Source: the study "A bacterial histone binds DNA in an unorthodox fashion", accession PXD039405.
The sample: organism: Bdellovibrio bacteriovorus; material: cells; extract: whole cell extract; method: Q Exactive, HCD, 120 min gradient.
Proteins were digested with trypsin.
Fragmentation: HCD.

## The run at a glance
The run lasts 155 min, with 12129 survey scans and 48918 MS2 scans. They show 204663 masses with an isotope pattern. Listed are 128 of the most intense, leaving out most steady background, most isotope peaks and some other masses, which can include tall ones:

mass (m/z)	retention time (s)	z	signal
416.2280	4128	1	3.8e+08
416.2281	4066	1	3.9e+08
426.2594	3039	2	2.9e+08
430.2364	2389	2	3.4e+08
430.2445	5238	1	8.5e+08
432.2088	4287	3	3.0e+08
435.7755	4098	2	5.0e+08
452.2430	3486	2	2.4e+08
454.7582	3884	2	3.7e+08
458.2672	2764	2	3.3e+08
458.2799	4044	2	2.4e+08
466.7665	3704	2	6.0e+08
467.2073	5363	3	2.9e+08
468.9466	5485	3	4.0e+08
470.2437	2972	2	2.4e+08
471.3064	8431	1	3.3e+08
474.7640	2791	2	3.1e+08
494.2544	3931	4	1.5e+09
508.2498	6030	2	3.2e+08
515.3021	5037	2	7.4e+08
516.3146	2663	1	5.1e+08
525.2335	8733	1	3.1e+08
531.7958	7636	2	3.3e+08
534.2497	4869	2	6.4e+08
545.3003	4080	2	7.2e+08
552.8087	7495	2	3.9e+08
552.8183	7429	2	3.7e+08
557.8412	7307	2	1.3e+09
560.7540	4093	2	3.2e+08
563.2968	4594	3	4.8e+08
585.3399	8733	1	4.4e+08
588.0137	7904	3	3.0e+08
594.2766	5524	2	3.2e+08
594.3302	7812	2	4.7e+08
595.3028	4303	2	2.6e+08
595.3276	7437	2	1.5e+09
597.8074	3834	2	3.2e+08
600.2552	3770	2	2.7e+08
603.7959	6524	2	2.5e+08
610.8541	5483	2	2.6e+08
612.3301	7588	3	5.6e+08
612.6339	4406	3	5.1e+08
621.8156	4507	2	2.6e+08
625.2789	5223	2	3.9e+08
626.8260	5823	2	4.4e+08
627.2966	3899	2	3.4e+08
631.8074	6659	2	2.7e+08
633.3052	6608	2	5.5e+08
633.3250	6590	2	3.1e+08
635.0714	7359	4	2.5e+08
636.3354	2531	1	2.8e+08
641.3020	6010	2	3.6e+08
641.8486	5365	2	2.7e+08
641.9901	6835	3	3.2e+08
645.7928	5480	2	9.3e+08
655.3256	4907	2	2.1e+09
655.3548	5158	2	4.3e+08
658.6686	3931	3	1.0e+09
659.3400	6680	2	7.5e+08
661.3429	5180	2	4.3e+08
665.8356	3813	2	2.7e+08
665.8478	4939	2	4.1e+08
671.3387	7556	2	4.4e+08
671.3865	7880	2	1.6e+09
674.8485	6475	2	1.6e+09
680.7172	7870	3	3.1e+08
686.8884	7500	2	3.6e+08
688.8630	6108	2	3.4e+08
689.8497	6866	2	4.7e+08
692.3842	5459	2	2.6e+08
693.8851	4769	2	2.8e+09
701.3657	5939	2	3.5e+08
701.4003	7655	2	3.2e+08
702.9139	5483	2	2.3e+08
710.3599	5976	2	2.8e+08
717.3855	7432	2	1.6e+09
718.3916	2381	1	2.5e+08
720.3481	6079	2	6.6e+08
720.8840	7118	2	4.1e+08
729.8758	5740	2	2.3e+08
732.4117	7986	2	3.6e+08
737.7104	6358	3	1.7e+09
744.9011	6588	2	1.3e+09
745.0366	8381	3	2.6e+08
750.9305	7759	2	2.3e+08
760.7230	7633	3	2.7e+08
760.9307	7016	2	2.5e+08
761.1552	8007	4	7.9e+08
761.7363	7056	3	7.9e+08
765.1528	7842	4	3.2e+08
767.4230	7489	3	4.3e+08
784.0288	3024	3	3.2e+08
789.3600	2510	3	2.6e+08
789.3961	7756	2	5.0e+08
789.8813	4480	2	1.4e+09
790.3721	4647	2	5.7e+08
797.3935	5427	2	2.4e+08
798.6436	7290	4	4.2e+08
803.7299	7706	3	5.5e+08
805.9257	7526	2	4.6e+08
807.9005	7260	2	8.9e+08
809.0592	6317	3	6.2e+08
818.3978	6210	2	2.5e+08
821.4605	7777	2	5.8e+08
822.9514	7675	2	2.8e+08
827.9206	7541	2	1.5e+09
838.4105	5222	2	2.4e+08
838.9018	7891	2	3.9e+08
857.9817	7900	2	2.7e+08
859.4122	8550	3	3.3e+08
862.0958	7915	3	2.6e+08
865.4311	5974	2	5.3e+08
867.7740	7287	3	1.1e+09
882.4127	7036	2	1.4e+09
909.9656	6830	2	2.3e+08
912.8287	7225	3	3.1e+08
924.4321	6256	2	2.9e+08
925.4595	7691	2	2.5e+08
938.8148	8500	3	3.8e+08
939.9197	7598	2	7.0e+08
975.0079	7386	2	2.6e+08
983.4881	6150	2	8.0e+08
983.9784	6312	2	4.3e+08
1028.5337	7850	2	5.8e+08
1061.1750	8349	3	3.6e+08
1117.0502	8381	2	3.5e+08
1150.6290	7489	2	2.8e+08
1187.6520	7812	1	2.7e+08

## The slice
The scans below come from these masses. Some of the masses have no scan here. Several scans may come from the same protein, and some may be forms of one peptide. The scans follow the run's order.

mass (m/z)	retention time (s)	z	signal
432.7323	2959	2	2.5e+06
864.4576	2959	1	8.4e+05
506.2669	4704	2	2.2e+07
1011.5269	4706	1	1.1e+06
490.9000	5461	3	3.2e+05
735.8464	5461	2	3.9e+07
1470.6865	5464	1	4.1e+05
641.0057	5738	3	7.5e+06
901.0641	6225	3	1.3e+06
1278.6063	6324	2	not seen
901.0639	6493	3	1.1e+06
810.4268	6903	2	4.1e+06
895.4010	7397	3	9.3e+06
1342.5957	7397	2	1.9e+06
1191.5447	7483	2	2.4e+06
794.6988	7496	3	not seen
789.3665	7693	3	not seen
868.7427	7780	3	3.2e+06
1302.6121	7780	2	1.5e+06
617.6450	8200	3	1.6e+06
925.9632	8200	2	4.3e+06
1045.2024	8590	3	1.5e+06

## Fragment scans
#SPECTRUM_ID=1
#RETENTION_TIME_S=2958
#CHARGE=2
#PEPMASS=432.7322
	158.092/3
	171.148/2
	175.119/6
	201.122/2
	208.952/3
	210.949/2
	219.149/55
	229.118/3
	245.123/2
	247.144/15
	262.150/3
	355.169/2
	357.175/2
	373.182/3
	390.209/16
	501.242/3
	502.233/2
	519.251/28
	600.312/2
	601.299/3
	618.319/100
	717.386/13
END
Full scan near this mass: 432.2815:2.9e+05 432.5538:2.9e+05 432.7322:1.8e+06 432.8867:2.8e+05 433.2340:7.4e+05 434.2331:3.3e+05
What it could be:
1. FVVEQSR (confidence 99%)
Peak assignments: y1-NH3 at 158.092 | y1 at 175.119 | internal VE-CO at 201.122 | a2 at 219.149 | internal VE at 229.118 | y2-NH3 at 245.123 | b2 at 247.144 | y2 at 262.150 | internal VEQ at 357.175 | y3-NH3 at 373.182 | y3 at 390.209 | y4-H2O at 501.242 | y4 at 519.251 | y5-H2O at 600.312 | y5 at 618.319 | y6 at 717.386

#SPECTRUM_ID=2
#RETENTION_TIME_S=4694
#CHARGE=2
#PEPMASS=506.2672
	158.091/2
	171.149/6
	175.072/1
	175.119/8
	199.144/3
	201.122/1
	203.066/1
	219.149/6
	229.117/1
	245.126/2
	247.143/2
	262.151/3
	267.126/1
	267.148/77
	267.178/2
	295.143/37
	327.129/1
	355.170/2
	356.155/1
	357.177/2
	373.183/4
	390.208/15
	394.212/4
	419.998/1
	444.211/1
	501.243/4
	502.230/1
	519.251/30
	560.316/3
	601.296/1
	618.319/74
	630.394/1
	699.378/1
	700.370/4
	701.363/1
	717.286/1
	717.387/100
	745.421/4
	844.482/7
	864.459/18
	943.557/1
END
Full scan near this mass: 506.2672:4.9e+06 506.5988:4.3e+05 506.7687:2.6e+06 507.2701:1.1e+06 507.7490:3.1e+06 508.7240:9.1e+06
Compared with scan 1, the neutral mass is about 147.07 Da heavier. The peaks in common include that scan's y1, y2, y3, y4, y5 and y6. Moved by the same mass: scan 1's b2 to 394.212 (b3 here).
What it could be:
1. FFVVEQSR (confidence 99%)
Peak assignments: y1-NH3 at 158.091 | internal VV-CO at 171.149 | y1 at 175.119 | internal VV at 199.144 | internal VE-CO at 201.122 | internal FV-CO at 219.149 | internal VE at 229.117 | y2-NH3 at 245.126 | internal FV at 247.143 | y2 at 262.151 | a2 at 267.148 | b2 at 295.143 | internal VEQ at 357.177 | y3-NH3 at 373.183 | y3 at 390.208 | b3 at 394.212 | internal VEQS at 444.211 | y4-H2O at 501.243 | y4 at 519.251 | y5-NH3 at 601.296 | y5 at 618.319 | y6-H2O at 699.378 | y6 at 717.387 | y7 at 864.459

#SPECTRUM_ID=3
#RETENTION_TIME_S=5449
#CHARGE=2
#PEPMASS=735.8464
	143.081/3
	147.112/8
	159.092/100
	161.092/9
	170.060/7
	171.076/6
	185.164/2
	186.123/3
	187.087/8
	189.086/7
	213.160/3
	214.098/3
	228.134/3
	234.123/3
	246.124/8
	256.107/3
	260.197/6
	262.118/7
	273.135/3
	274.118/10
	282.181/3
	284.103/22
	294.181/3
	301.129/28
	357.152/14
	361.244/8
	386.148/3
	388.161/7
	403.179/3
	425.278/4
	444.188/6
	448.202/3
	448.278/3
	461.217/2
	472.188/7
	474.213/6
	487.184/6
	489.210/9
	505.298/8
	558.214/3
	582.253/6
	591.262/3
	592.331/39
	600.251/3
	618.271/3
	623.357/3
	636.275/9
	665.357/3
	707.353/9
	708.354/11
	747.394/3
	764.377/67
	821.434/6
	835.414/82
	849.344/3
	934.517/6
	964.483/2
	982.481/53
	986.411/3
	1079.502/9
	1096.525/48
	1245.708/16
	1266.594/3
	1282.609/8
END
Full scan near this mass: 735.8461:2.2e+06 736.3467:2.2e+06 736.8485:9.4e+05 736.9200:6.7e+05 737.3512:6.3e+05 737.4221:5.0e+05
What it could be:
1. TSWNFAGDSGSTIK (confidence 99%)
Peak assignments: y1 at 147.112 | Imm-W at 159.092 | a2 at 161.092 | b2-H2O at 171.076 | b2 at 189.086 | internal NF-CO at 234.123 | internal SW-CO at 246.124 | internal SW-H2O at 256.107 | y2 at 260.197 | internal NF at 262.118 | internal WN-CO at 273.135 | internal SW at 274.118 | internal WN at 301.129 | b3-H2O at 357.152 | y3 at 361.244 | internal SWN at 388.161 | y4 at 448.278 | a4 at 461.217 | b4-NH3 at 472.188 | b4 at 489.210 | y5 at 505.298 | y6 at 592.331 | b5-H2O at 618.271 | b5 at 636.275 | y7 at 707.353 | y8 at 764.377 | y9 at 835.414 | y10-H2O at 964.483 | y10 at 982.481 | y11-NH3 at 1079.502 | y11 at 1096.525 | y12 at 1282.609

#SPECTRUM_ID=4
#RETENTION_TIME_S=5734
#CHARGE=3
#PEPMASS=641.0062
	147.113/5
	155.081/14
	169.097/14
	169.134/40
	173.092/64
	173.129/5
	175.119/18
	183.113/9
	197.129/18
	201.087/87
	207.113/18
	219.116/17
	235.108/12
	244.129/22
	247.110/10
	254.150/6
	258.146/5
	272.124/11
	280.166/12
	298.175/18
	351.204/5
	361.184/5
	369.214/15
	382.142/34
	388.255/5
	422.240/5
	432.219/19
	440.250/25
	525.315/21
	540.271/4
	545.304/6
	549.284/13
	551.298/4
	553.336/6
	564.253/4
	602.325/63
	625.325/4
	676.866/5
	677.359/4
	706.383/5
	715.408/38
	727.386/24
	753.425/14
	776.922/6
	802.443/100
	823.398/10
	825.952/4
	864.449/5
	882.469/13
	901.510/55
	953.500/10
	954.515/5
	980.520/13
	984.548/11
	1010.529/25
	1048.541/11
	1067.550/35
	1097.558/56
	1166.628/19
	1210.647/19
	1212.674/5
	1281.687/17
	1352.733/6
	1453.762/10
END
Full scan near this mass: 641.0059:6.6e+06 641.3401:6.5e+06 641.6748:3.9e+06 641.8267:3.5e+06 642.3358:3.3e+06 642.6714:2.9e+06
What it could be:
1. AEAPVTAALSGAEIDHLQK (confidence 99%)
Peak assignments: y1 at 147.113 | a2 at 173.092 | b2 at 201.087 | a3 at 244.129 | y2-NH3 at 258.146 | b3 at 272.124 | internal PVT-H2O at 280.166 | internal PVT at 298.175 | internal APVT at 369.214 | y3 at 388.255 | internal PVTAA at 440.250 | y4 at 525.315 | y10²⁺ at 549.284 | internal PVTAAL at 553.336 | y13²⁺ at 676.866 | y14²⁺ at 727.386 | y6 at 753.425 | y15²⁺ at 776.922 | y7-H2O at 864.449 | y7 at 882.469 | y8 at 953.500 | y9 at 1010.529 | y10 at 1097.558 | y11 at 1210.647 | y14 at 1453.762
Looks chimeric with: AYM(ox)VSLGIAADR (2+), giving y1 at 175.119 | b2 at 235.108 | y3 at 361.184 | b3 at 382.142 | y4 at 432.219 | y5 at 545.304 | y6 at 602.325 | y7 at 715.408 | y8 at 802.443 | y9 at 901.510 | y10 at 1048.541

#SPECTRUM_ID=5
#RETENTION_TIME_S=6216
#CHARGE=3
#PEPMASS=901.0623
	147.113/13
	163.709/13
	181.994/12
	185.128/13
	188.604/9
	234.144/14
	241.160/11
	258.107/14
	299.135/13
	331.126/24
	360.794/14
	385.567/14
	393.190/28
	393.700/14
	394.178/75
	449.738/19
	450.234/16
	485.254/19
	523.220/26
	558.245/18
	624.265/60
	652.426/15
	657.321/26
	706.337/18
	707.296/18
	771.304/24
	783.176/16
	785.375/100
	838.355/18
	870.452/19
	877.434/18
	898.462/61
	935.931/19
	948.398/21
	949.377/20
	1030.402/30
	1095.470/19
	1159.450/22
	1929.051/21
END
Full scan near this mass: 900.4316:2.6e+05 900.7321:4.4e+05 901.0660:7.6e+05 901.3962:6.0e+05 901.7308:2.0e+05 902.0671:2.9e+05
What it could be:
1. TPSGGSAVQLAETNDLEQMM(ox)TEC(cam)SK via the M+1 peak (confidence 45%)
2. TPSGGSAVQLAETN(deam)DLEQMM(ox)TEC(cam)SK (confidence 45%)
3. TPSGGSAVQLAETNDLEQM(ox)MTEC(cam)SK via the M+1 peak (confidence 5%)
Peak assignments, assuming the first: y1 at 147.113 | internal LA at 185.128 | y2 at 234.144 | internal EQ at 258.107 | internal PSGG at 299.135 | internal TND at 331.126 | y3 at 394.178 | y4 at 523.220 | b7 at 558.245 | y5 at 624.265 | b8 at 657.321 | y6 at 771.304 | b9 at 785.375 | b10 at 898.462 | y8 at 1030.402 | y9 at 1159.450

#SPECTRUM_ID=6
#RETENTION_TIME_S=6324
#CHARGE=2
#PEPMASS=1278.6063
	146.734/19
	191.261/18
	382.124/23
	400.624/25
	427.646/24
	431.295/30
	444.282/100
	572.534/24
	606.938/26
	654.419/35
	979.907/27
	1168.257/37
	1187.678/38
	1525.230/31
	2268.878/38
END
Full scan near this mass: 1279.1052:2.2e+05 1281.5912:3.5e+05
What it could be:
1. SFSGADC(cam)NATNNEPIWHPIPSIK via the M+1 peak (confidence 60%)
2. anything else (confidence 40%)
Peak assignments: y4 at 444.282 | y6 at 654.419 | y10 at 1187.678

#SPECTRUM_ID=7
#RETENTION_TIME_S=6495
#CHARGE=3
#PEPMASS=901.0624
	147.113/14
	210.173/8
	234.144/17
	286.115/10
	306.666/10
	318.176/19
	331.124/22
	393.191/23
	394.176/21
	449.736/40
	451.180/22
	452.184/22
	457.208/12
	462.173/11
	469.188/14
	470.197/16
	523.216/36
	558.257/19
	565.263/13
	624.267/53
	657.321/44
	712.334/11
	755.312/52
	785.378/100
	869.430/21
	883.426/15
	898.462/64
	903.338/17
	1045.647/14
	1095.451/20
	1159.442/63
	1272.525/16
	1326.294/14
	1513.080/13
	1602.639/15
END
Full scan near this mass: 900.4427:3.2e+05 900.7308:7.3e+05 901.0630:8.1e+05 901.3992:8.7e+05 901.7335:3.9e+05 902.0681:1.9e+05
What it could be:
1. TPSGGSAVQLAETNDLEQM(ox)MTEC(cam)SK via the M+1 peak (confidence 85%)
2. TPSGGSAVQLAETN(deam)DLEQM(ox)MTEC(cam)SK (confidence 10%)
Peak assignments, assuming the first: y1 at 147.113 | y2 at 234.144 | internal TND at 331.124 | y3 at 394.176 | y4 at 523.216 | b7 at 558.257 | y5 at 624.267 | b8 at 657.321 | y6 at 755.312 | b9 at 785.378 | b10 at 898.462 | y9-CH4SO at 1095.451 | y9 at 1159.442 | y10 at 1272.525 | y13 at 1602.639

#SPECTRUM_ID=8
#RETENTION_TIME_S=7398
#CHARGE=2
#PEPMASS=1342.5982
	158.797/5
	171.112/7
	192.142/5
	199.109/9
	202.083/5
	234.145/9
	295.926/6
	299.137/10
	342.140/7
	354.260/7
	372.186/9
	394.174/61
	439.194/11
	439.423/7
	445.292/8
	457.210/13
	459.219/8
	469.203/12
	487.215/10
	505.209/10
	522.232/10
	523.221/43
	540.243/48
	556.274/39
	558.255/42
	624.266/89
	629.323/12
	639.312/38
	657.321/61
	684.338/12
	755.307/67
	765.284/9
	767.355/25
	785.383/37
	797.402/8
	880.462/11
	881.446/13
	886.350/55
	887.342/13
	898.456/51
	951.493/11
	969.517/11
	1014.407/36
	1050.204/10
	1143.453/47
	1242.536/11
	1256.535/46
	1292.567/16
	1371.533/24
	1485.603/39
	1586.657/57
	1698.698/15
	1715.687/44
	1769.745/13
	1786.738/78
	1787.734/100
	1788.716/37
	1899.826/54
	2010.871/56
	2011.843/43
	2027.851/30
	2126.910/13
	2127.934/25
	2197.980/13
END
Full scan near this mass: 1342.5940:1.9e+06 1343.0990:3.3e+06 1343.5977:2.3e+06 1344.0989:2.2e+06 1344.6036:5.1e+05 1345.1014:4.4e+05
What it could be:
1. TPSGGSAVQLAETNDLEQMMTEC(cam)SK (confidence 99%)
Peak assignments: a2 at 171.112 | b2 at 199.109 | internal SGG at 202.083 | y2 at 234.145 | internal PSGG at 299.137 | y3 at 394.174 | a6 at 459.219 | b6-H2O at 469.203 | b6 at 487.215 | y4-H2O at 505.209 | y4 at 523.221 | b7-H2O at 540.243 | b7 at 558.255 | y5 at 624.266 | a8 at 629.323 | b8-H2O at 639.312 | b8 at 657.321 | y6 at 755.307 | b9-H2O at 767.355 | b9 at 785.383 | b10-H2O at 880.462 | b10-NH3 at 881.446 | y7 at 886.350 | b10 at 898.456 | b11-H2O at 951.493 | b11 at 969.517 | y8 at 1014.407 | y9 at 1143.453 | y10 at 1256.535 | y12 at 1485.603 | y13 at 1586.657 | y14-NH3 at 1698.698 | y14 at 1715.687 | y15 at 1786.738 | y15+i at 1787.734 | y16 at 1899.826 | y17-NH3 at 2010.871 | y17 at 2027.851 | y18 at 2126.910 | y19 at 2197.980

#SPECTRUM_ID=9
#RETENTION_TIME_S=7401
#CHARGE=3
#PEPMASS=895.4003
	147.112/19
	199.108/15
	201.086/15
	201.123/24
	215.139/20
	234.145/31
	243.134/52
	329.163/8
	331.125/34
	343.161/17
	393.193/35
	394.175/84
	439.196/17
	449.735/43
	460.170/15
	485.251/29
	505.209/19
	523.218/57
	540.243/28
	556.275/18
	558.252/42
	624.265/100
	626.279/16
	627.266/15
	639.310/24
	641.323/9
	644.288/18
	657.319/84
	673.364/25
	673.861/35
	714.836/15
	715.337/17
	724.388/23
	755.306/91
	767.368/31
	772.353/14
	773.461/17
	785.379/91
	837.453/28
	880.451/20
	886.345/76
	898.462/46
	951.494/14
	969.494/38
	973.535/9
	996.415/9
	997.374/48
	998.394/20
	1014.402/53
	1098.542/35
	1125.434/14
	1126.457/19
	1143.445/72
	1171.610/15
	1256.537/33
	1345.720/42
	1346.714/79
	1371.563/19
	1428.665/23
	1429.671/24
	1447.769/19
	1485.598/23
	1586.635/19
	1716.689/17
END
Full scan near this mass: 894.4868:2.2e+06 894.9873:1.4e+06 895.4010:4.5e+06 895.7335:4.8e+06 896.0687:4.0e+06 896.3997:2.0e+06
Same neutral mass as scan 8, at another charge and at about the same time. Recurring here: scan 8's y5, y6, y7, y8, y9, y10, y12 and y13.
What it could be:
1. TPSGGSAVQLAETNDLEQMMTEC(cam)SK (confidence 90%)
2. PTSGGSAVQLAETNDLEQMMTEC(cam)SK (confidence 5%)
Peak assignments, assuming the first: y1 at 147.112 | b2 at 199.108 | internal AE at 201.086 | internal LE-CO at 215.139 | y2 at 234.145 | internal LE at 243.134 | internal TND at 331.125 | b4 at 343.161 | y3 at 394.175 | internal ETND at 460.170 | y4-H2O at 505.209 | y4 at 523.218 | b7-H2O at 540.243 | b7 at 558.252 | y5 at 624.265 | b8-H2O at 639.310 | b8 at 657.319 | y6 at 755.306 | b9-H2O at 767.368 | b9 at 785.379 | b10-H2O at 880.451 | y7 at 886.345 | b10 at 898.462 | b11-H2O at 951.494 | b11 at 969.494 | y8-NH3 at 997.374 | y8 at 1014.402 | b12 at 1098.542 | y9-H2O at 1125.434 | y9 at 1143.445 | y10 at 1256.537 | y11 at 1371.563 | b15 at 1428.665 | b15+i at 1429.671 | y12 at 1485.598 | y13 at 1586.635

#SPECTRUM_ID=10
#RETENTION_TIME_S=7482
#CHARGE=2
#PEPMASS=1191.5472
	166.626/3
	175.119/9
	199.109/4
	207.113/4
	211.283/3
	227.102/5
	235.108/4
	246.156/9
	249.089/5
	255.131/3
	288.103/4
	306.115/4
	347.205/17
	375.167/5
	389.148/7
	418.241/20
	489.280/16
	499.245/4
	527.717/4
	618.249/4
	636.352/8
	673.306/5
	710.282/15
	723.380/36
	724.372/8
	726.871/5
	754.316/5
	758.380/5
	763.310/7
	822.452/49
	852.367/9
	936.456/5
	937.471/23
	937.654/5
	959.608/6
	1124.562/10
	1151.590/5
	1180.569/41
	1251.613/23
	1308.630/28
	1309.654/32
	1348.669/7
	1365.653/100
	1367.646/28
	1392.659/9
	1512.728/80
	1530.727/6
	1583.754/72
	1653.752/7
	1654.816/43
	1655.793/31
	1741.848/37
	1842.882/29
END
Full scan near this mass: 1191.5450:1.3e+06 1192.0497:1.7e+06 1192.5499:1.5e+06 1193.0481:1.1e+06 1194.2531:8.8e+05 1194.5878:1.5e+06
What it could be:
1. AYGTM(ox)TSAAFGGAGWDVSFAATAR (confidence 99%)
Peak assignments: y1 at 175.119 | a2 at 207.113 | b2 at 235.108 | y2 at 246.156 | internal TM(ox) at 249.089 | y3 at 347.205 | b4-H2O at 375.167 | y4 at 418.241 | y5 at 489.280 | y6 at 636.352 | b7-H2O at 710.282 | y7 at 723.380 | y8 at 822.452 | b9-H2O at 852.367 | y9 at 937.471 | y11 at 1180.569 | y12 at 1251.613 | y13 at 1308.630 | y14 at 1365.653 | y15 at 1512.728 | y16 at 1583.754 | y17 at 1654.816 | y18 at 1741.848 | y19 at 1842.882

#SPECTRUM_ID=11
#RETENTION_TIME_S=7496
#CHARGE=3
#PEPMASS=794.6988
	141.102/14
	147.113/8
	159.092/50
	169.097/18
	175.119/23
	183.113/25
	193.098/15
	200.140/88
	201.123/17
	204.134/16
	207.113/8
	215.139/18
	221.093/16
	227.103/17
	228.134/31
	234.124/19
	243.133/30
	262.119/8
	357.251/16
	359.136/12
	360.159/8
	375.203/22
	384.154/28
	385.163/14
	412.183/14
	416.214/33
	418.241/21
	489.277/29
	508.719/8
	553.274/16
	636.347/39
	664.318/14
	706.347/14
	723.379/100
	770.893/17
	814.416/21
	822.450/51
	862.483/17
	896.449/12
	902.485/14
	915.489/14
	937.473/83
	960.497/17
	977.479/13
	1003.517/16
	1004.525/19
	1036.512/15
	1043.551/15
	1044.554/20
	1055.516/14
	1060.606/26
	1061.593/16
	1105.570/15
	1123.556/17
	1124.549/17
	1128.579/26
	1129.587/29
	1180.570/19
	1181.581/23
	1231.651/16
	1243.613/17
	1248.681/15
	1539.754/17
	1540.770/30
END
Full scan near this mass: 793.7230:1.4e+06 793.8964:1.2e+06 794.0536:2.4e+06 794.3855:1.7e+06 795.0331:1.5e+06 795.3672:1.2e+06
Same neutral mass as scan 10, at another charge and at about the same time. Recurring here: scan 10's y1, y4, y5, y6, y7, y8, y9 and y11.
What it could be:
1. AYGTM(ox)TSAAFGGAGWDVSFAATAR (confidence 90%)
Peak assignments: Imm-W at 159.092 | y1 at 175.119 | a2 at 207.113 | internal FGG at 262.119 | internal GWD at 359.136 | y4 at 418.241 | y5 at 489.277 | y10-H2O²⁺ at 553.274 | y6 at 636.347 | y7-NH3 at 706.347 | y7 at 723.379 | y8 at 822.450 | y9 at 937.473 | y10 at 1123.556 | y10+i at 1124.549 | y11 at 1180.570 | y11+i at 1181.581

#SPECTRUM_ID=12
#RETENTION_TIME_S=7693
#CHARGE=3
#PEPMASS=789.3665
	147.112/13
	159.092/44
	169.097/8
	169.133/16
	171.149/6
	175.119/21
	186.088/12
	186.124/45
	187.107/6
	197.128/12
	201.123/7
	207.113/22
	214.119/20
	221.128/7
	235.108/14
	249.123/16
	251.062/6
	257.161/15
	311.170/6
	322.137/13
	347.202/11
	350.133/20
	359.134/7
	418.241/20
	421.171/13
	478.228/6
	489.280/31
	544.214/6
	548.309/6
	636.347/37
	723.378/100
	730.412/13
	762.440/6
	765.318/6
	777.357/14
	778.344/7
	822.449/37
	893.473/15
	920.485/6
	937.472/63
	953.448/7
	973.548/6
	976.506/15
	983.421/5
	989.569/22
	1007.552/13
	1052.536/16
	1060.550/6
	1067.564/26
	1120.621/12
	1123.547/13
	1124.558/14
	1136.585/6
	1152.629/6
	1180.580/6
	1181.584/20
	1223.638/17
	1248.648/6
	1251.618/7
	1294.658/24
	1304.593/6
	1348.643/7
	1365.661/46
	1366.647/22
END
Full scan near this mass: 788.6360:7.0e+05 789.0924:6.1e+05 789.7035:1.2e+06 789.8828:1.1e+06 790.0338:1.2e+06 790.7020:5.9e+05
Compared with scan 11, this peptide measures about 16.00 Da lighter. The peaks in common include that scan's y4, y5, y6, y7, y8, y9, y10 and y11.
What it could be:
1. AYGTMTSAAFGGAGWDVSFAATAR (confidence 99%)
Peak assignments: Imm-W at 159.092 | internal VS-H2O at 169.097 | y1 at 175.119 | internal GGA at 186.088 | internal VS at 187.107 | a2 at 207.113 | b2 at 235.108 | internal YGT at 322.137 | y3 at 347.202 | internal GWD at 359.134 | y4 at 418.241 | y5 at 489.280 | y6 at 636.347 | y7 at 723.378 | b8-H2O at 765.318 | y8 at 822.449 | y9 at 937.472 | b10-H2O at 983.421 | y10 at 1123.547 | y10+i at 1124.558 | y11 at 1180.580 | y12 at 1251.618 | y14-NH3 at 1348.643 | y14 at 1365.661

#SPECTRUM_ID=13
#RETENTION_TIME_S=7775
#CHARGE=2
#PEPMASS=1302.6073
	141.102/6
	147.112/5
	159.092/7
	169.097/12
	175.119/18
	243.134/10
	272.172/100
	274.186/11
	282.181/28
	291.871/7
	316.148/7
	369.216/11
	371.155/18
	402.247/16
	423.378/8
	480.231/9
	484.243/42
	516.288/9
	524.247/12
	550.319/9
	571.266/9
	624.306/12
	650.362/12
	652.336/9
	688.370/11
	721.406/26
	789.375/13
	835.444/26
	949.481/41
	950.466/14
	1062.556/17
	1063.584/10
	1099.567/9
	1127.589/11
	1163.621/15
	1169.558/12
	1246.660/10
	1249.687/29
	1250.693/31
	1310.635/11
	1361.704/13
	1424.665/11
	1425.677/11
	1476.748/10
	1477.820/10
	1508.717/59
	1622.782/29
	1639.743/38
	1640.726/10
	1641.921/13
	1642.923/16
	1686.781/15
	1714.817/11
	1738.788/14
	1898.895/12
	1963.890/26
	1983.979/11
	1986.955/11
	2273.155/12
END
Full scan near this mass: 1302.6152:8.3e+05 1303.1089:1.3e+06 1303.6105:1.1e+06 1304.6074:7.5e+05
What it could be:
1. SDPALSAFEFDNM(ox)TINNATFQVR (confidence 98%)
Peak assignments: y1 at 175.119 | y2 at 274.186 | internal PAL at 282.181 | internal PALS at 369.216 | b4 at 371.155 | y3 at 402.247 | b5 at 484.243 | b6 at 571.266 | b7-H2O at 624.306 | y5 at 650.362 | y6 at 721.406 | b8 at 789.375 | y7 at 835.444 | y8 at 949.481 | y9 at 1062.556 | y10 at 1163.621 | y11-CH4SO at 1246.660 | y11 at 1310.635 | y14-CH4SO at 1622.782 | y14 at 1686.781 | y16-CH4SO at 1898.895

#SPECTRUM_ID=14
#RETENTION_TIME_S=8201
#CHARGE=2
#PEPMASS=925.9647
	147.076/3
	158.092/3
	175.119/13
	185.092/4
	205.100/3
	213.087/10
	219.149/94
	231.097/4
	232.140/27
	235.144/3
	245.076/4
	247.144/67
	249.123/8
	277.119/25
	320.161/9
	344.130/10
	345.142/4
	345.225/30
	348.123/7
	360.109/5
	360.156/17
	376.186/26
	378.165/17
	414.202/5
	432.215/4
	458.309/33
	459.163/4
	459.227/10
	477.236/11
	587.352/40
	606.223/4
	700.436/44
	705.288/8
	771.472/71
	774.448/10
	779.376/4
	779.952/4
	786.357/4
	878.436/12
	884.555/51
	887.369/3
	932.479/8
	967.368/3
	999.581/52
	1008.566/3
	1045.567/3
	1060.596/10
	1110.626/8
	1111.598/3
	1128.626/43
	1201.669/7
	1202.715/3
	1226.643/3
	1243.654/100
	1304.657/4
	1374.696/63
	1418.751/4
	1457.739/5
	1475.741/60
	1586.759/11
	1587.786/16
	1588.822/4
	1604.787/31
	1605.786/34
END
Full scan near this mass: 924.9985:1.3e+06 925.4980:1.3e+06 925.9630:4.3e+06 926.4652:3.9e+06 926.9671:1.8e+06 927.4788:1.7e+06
What it could be:
1. VFETMDEDLAIEILGR (confidence 99%)
Peak assignments: y1-NH3 at 158.092 | y1 at 175.119 | internal ET-H2O at 213.087 | a2 at 219.149 | internal ET at 231.097 | y2 at 232.140 | internal DE at 245.076 | b2 at 247.144 | internal FE-CO at 249.123 | internal FE at 277.119 | y3 at 345.225 | internal TMD at 348.123 | internal FET-H2O at 360.156 | b3 at 376.186 | internal FET at 378.165 | y4 at 458.309 | b4-H2O at 459.227 | b4 at 477.236 | y5 at 587.352 | y6 at 700.436 | b6-H2O at 705.288 | y7 at 771.472 | y8 at 884.555 | b8 at 967.368 | y9 at 999.581 | y10-NH3 at 1111.598 | y10 at 1128.626 | y11 at 1243.654 | y12 at 1374.696 | y13-H2O at 1457.739 | y13 at 1475.741 | y14-H2O at 1586.759 | y14 at 1604.787 | y14+i at 1605.786

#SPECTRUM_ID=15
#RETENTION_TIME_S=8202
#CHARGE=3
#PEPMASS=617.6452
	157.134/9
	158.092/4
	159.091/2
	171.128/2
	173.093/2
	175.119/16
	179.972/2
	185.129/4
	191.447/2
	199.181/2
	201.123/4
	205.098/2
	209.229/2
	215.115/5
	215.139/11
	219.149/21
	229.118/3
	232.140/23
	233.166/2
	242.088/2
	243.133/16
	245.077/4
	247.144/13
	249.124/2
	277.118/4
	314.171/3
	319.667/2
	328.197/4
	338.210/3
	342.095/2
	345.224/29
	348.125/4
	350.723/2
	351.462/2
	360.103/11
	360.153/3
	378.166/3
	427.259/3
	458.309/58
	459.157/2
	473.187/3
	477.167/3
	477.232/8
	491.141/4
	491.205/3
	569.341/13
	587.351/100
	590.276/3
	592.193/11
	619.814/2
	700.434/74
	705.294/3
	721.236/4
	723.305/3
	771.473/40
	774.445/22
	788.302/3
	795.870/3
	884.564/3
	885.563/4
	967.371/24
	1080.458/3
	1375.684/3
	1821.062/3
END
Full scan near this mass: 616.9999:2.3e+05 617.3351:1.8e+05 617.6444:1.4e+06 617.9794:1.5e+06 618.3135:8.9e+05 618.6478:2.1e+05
Same neutral mass as scan 14, in a different charge state and at about the same time. The peaks in common include that scan's y1, y2, y3, y4, y5, y6, y7 and y8.
What it could be:
1. VFETMDEDLAIEILGR (confidence 99%)
Peak assignments: internal LA-CO at 157.134 | y1-NH3 at 158.092 | y1 at 175.119 | internal LA at 185.129 | internal DL-CO at 201.123 | y2-NH3 at 215.115 | internal IE-CO at 215.139 | a2 at 219.149 | internal DL at 229.118 | y2 at 232.140 | internal IE at 243.133 | internal DE at 245.077 | b2 at 247.144 | internal FE-CO at 249.124 | internal FE at 277.118 | internal AIE at 314.171 | y3-NH3 at 328.197 | internal DED-H2O at 342.095 | y3 at 345.224 | internal TMD at 348.125 | y6²⁺ at 350.723 | internal DED at 360.103 | internal FET at 378.166 | internal LAIE at 427.259 | y4 at 458.309 | internal DEDL at 473.187 | internal ETMD at 477.167 | b4 at 477.232 | internal MDED at 491.141 | y5-H2O at 569.341 | y5 at 587.351 | y6 at 700.434 | b6-H2O at 705.294 | b6 at 723.305 | y7 at 771.473 | y8 at 884.564 | y8+i at 885.563 | b8 at 967.371 | b9 at 1080.458

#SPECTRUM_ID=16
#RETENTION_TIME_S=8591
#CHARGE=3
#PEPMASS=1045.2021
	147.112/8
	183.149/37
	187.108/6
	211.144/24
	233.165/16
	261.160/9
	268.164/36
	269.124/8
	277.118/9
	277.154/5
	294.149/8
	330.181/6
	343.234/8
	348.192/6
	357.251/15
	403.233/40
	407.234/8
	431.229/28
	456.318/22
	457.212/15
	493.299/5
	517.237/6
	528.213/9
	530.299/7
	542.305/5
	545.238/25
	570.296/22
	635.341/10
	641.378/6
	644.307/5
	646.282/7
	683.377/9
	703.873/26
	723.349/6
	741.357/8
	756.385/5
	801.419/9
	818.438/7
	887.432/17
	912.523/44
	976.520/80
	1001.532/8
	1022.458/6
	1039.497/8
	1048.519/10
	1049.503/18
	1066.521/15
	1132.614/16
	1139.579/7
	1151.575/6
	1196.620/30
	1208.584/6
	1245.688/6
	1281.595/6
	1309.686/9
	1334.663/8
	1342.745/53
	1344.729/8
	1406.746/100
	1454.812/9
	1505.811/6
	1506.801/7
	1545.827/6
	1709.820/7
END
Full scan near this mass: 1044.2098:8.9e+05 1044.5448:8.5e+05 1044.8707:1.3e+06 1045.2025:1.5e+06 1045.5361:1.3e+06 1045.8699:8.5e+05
What it could be: no reliable match

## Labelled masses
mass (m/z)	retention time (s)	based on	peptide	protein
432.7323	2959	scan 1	FVVEQSR	Uncharacterized protein (Q6ML11)
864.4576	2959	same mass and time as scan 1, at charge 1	FVVEQSR	Uncharacterized protein (Q6ML11)
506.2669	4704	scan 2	FFVVEQSR	Uncharacterized protein (Q6ML11)
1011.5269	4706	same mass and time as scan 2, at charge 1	FFVVEQSR	Uncharacterized protein (Q6ML11)
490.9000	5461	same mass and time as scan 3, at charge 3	TSWNFAGDSGSTIK	Uncharacterized protein (Q6ML11)
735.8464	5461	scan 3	TSWNFAGDSGSTIK	Uncharacterized protein (Q6ML11)
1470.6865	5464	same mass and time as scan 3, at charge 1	TSWNFAGDSGSTIK	Uncharacterized protein (Q6ML11)
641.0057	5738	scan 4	AEAPVTAALSGAEIDHLQK	Magnesium transporter MgtE intracellular domain-containing protein (Q6MHY5)
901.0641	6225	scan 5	TPSGGSAVQLAETNDLEQMM(ox)TEC(cam)SK via the M+1 peak (modification uncertain)	Uncharacterized protein (Q6ML11)
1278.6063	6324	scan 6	SFSGADC(cam)NATNNEPIWHPIPSIK via the M+1 peak (uncertain)	Uncharacterized protein (Q6ML11), if the peptide is right
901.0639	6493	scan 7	TPSGGSAVQLAETNDLEQM(ox)MTEC(cam)SK via the M+1 peak	Uncharacterized protein (Q6ML11)
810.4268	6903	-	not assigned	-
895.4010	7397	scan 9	TPSGGSAVQLAETNDLEQMMTEC(cam)SK	Uncharacterized protein (Q6ML11)
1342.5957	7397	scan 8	TPSGGSAVQLAETNDLEQMMTEC(cam)SK	Uncharacterized protein (Q6ML11)
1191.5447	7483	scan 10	AYGTM(ox)TSAAFGGAGWDVSFAATAR	Uncharacterized protein (Q6ML11)
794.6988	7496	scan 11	AYGTM(ox)TSAAFGGAGWDVSFAATAR	Uncharacterized protein (Q6ML11)
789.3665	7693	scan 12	AYGTMTSAAFGGAGWDVSFAATAR	Uncharacterized protein (Q6ML11)
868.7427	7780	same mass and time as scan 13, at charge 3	SDPALSAFEFDNM(ox)TINNATFQVR	Uncharacterized protein (Q6ML11)
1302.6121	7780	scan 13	SDPALSAFEFDNM(ox)TINNATFQVR	Uncharacterized protein (Q6ML11)
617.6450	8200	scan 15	VFETMDEDLAIEILGR	Magnesium transporter MgtE intracellular domain-containing protein (Q6MHY5)
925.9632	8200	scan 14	VFETMDEDLAIEILGR	Magnesium transporter MgtE intracellular domain-containing protein (Q6MHY5)
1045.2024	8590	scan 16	not assigned	-

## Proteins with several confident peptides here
- Scans 1, 2, 3, 5, 7, 8, 9, 10, 11, 12 and 13: 6 peptides of Uncharacterized protein (Bd2212, Q6ML11). These scans cover residues 748-833 and 984-991 of its 995 residues. Scan 6 may belong here too.
- Scans 4, 14 and 15: 2 peptides of Magnesium transporter MgtE intracellular domain-containing protein (Bd3399, Q6MHY5). These scans cover residues 121-139 and 215-230 of its 267 residues.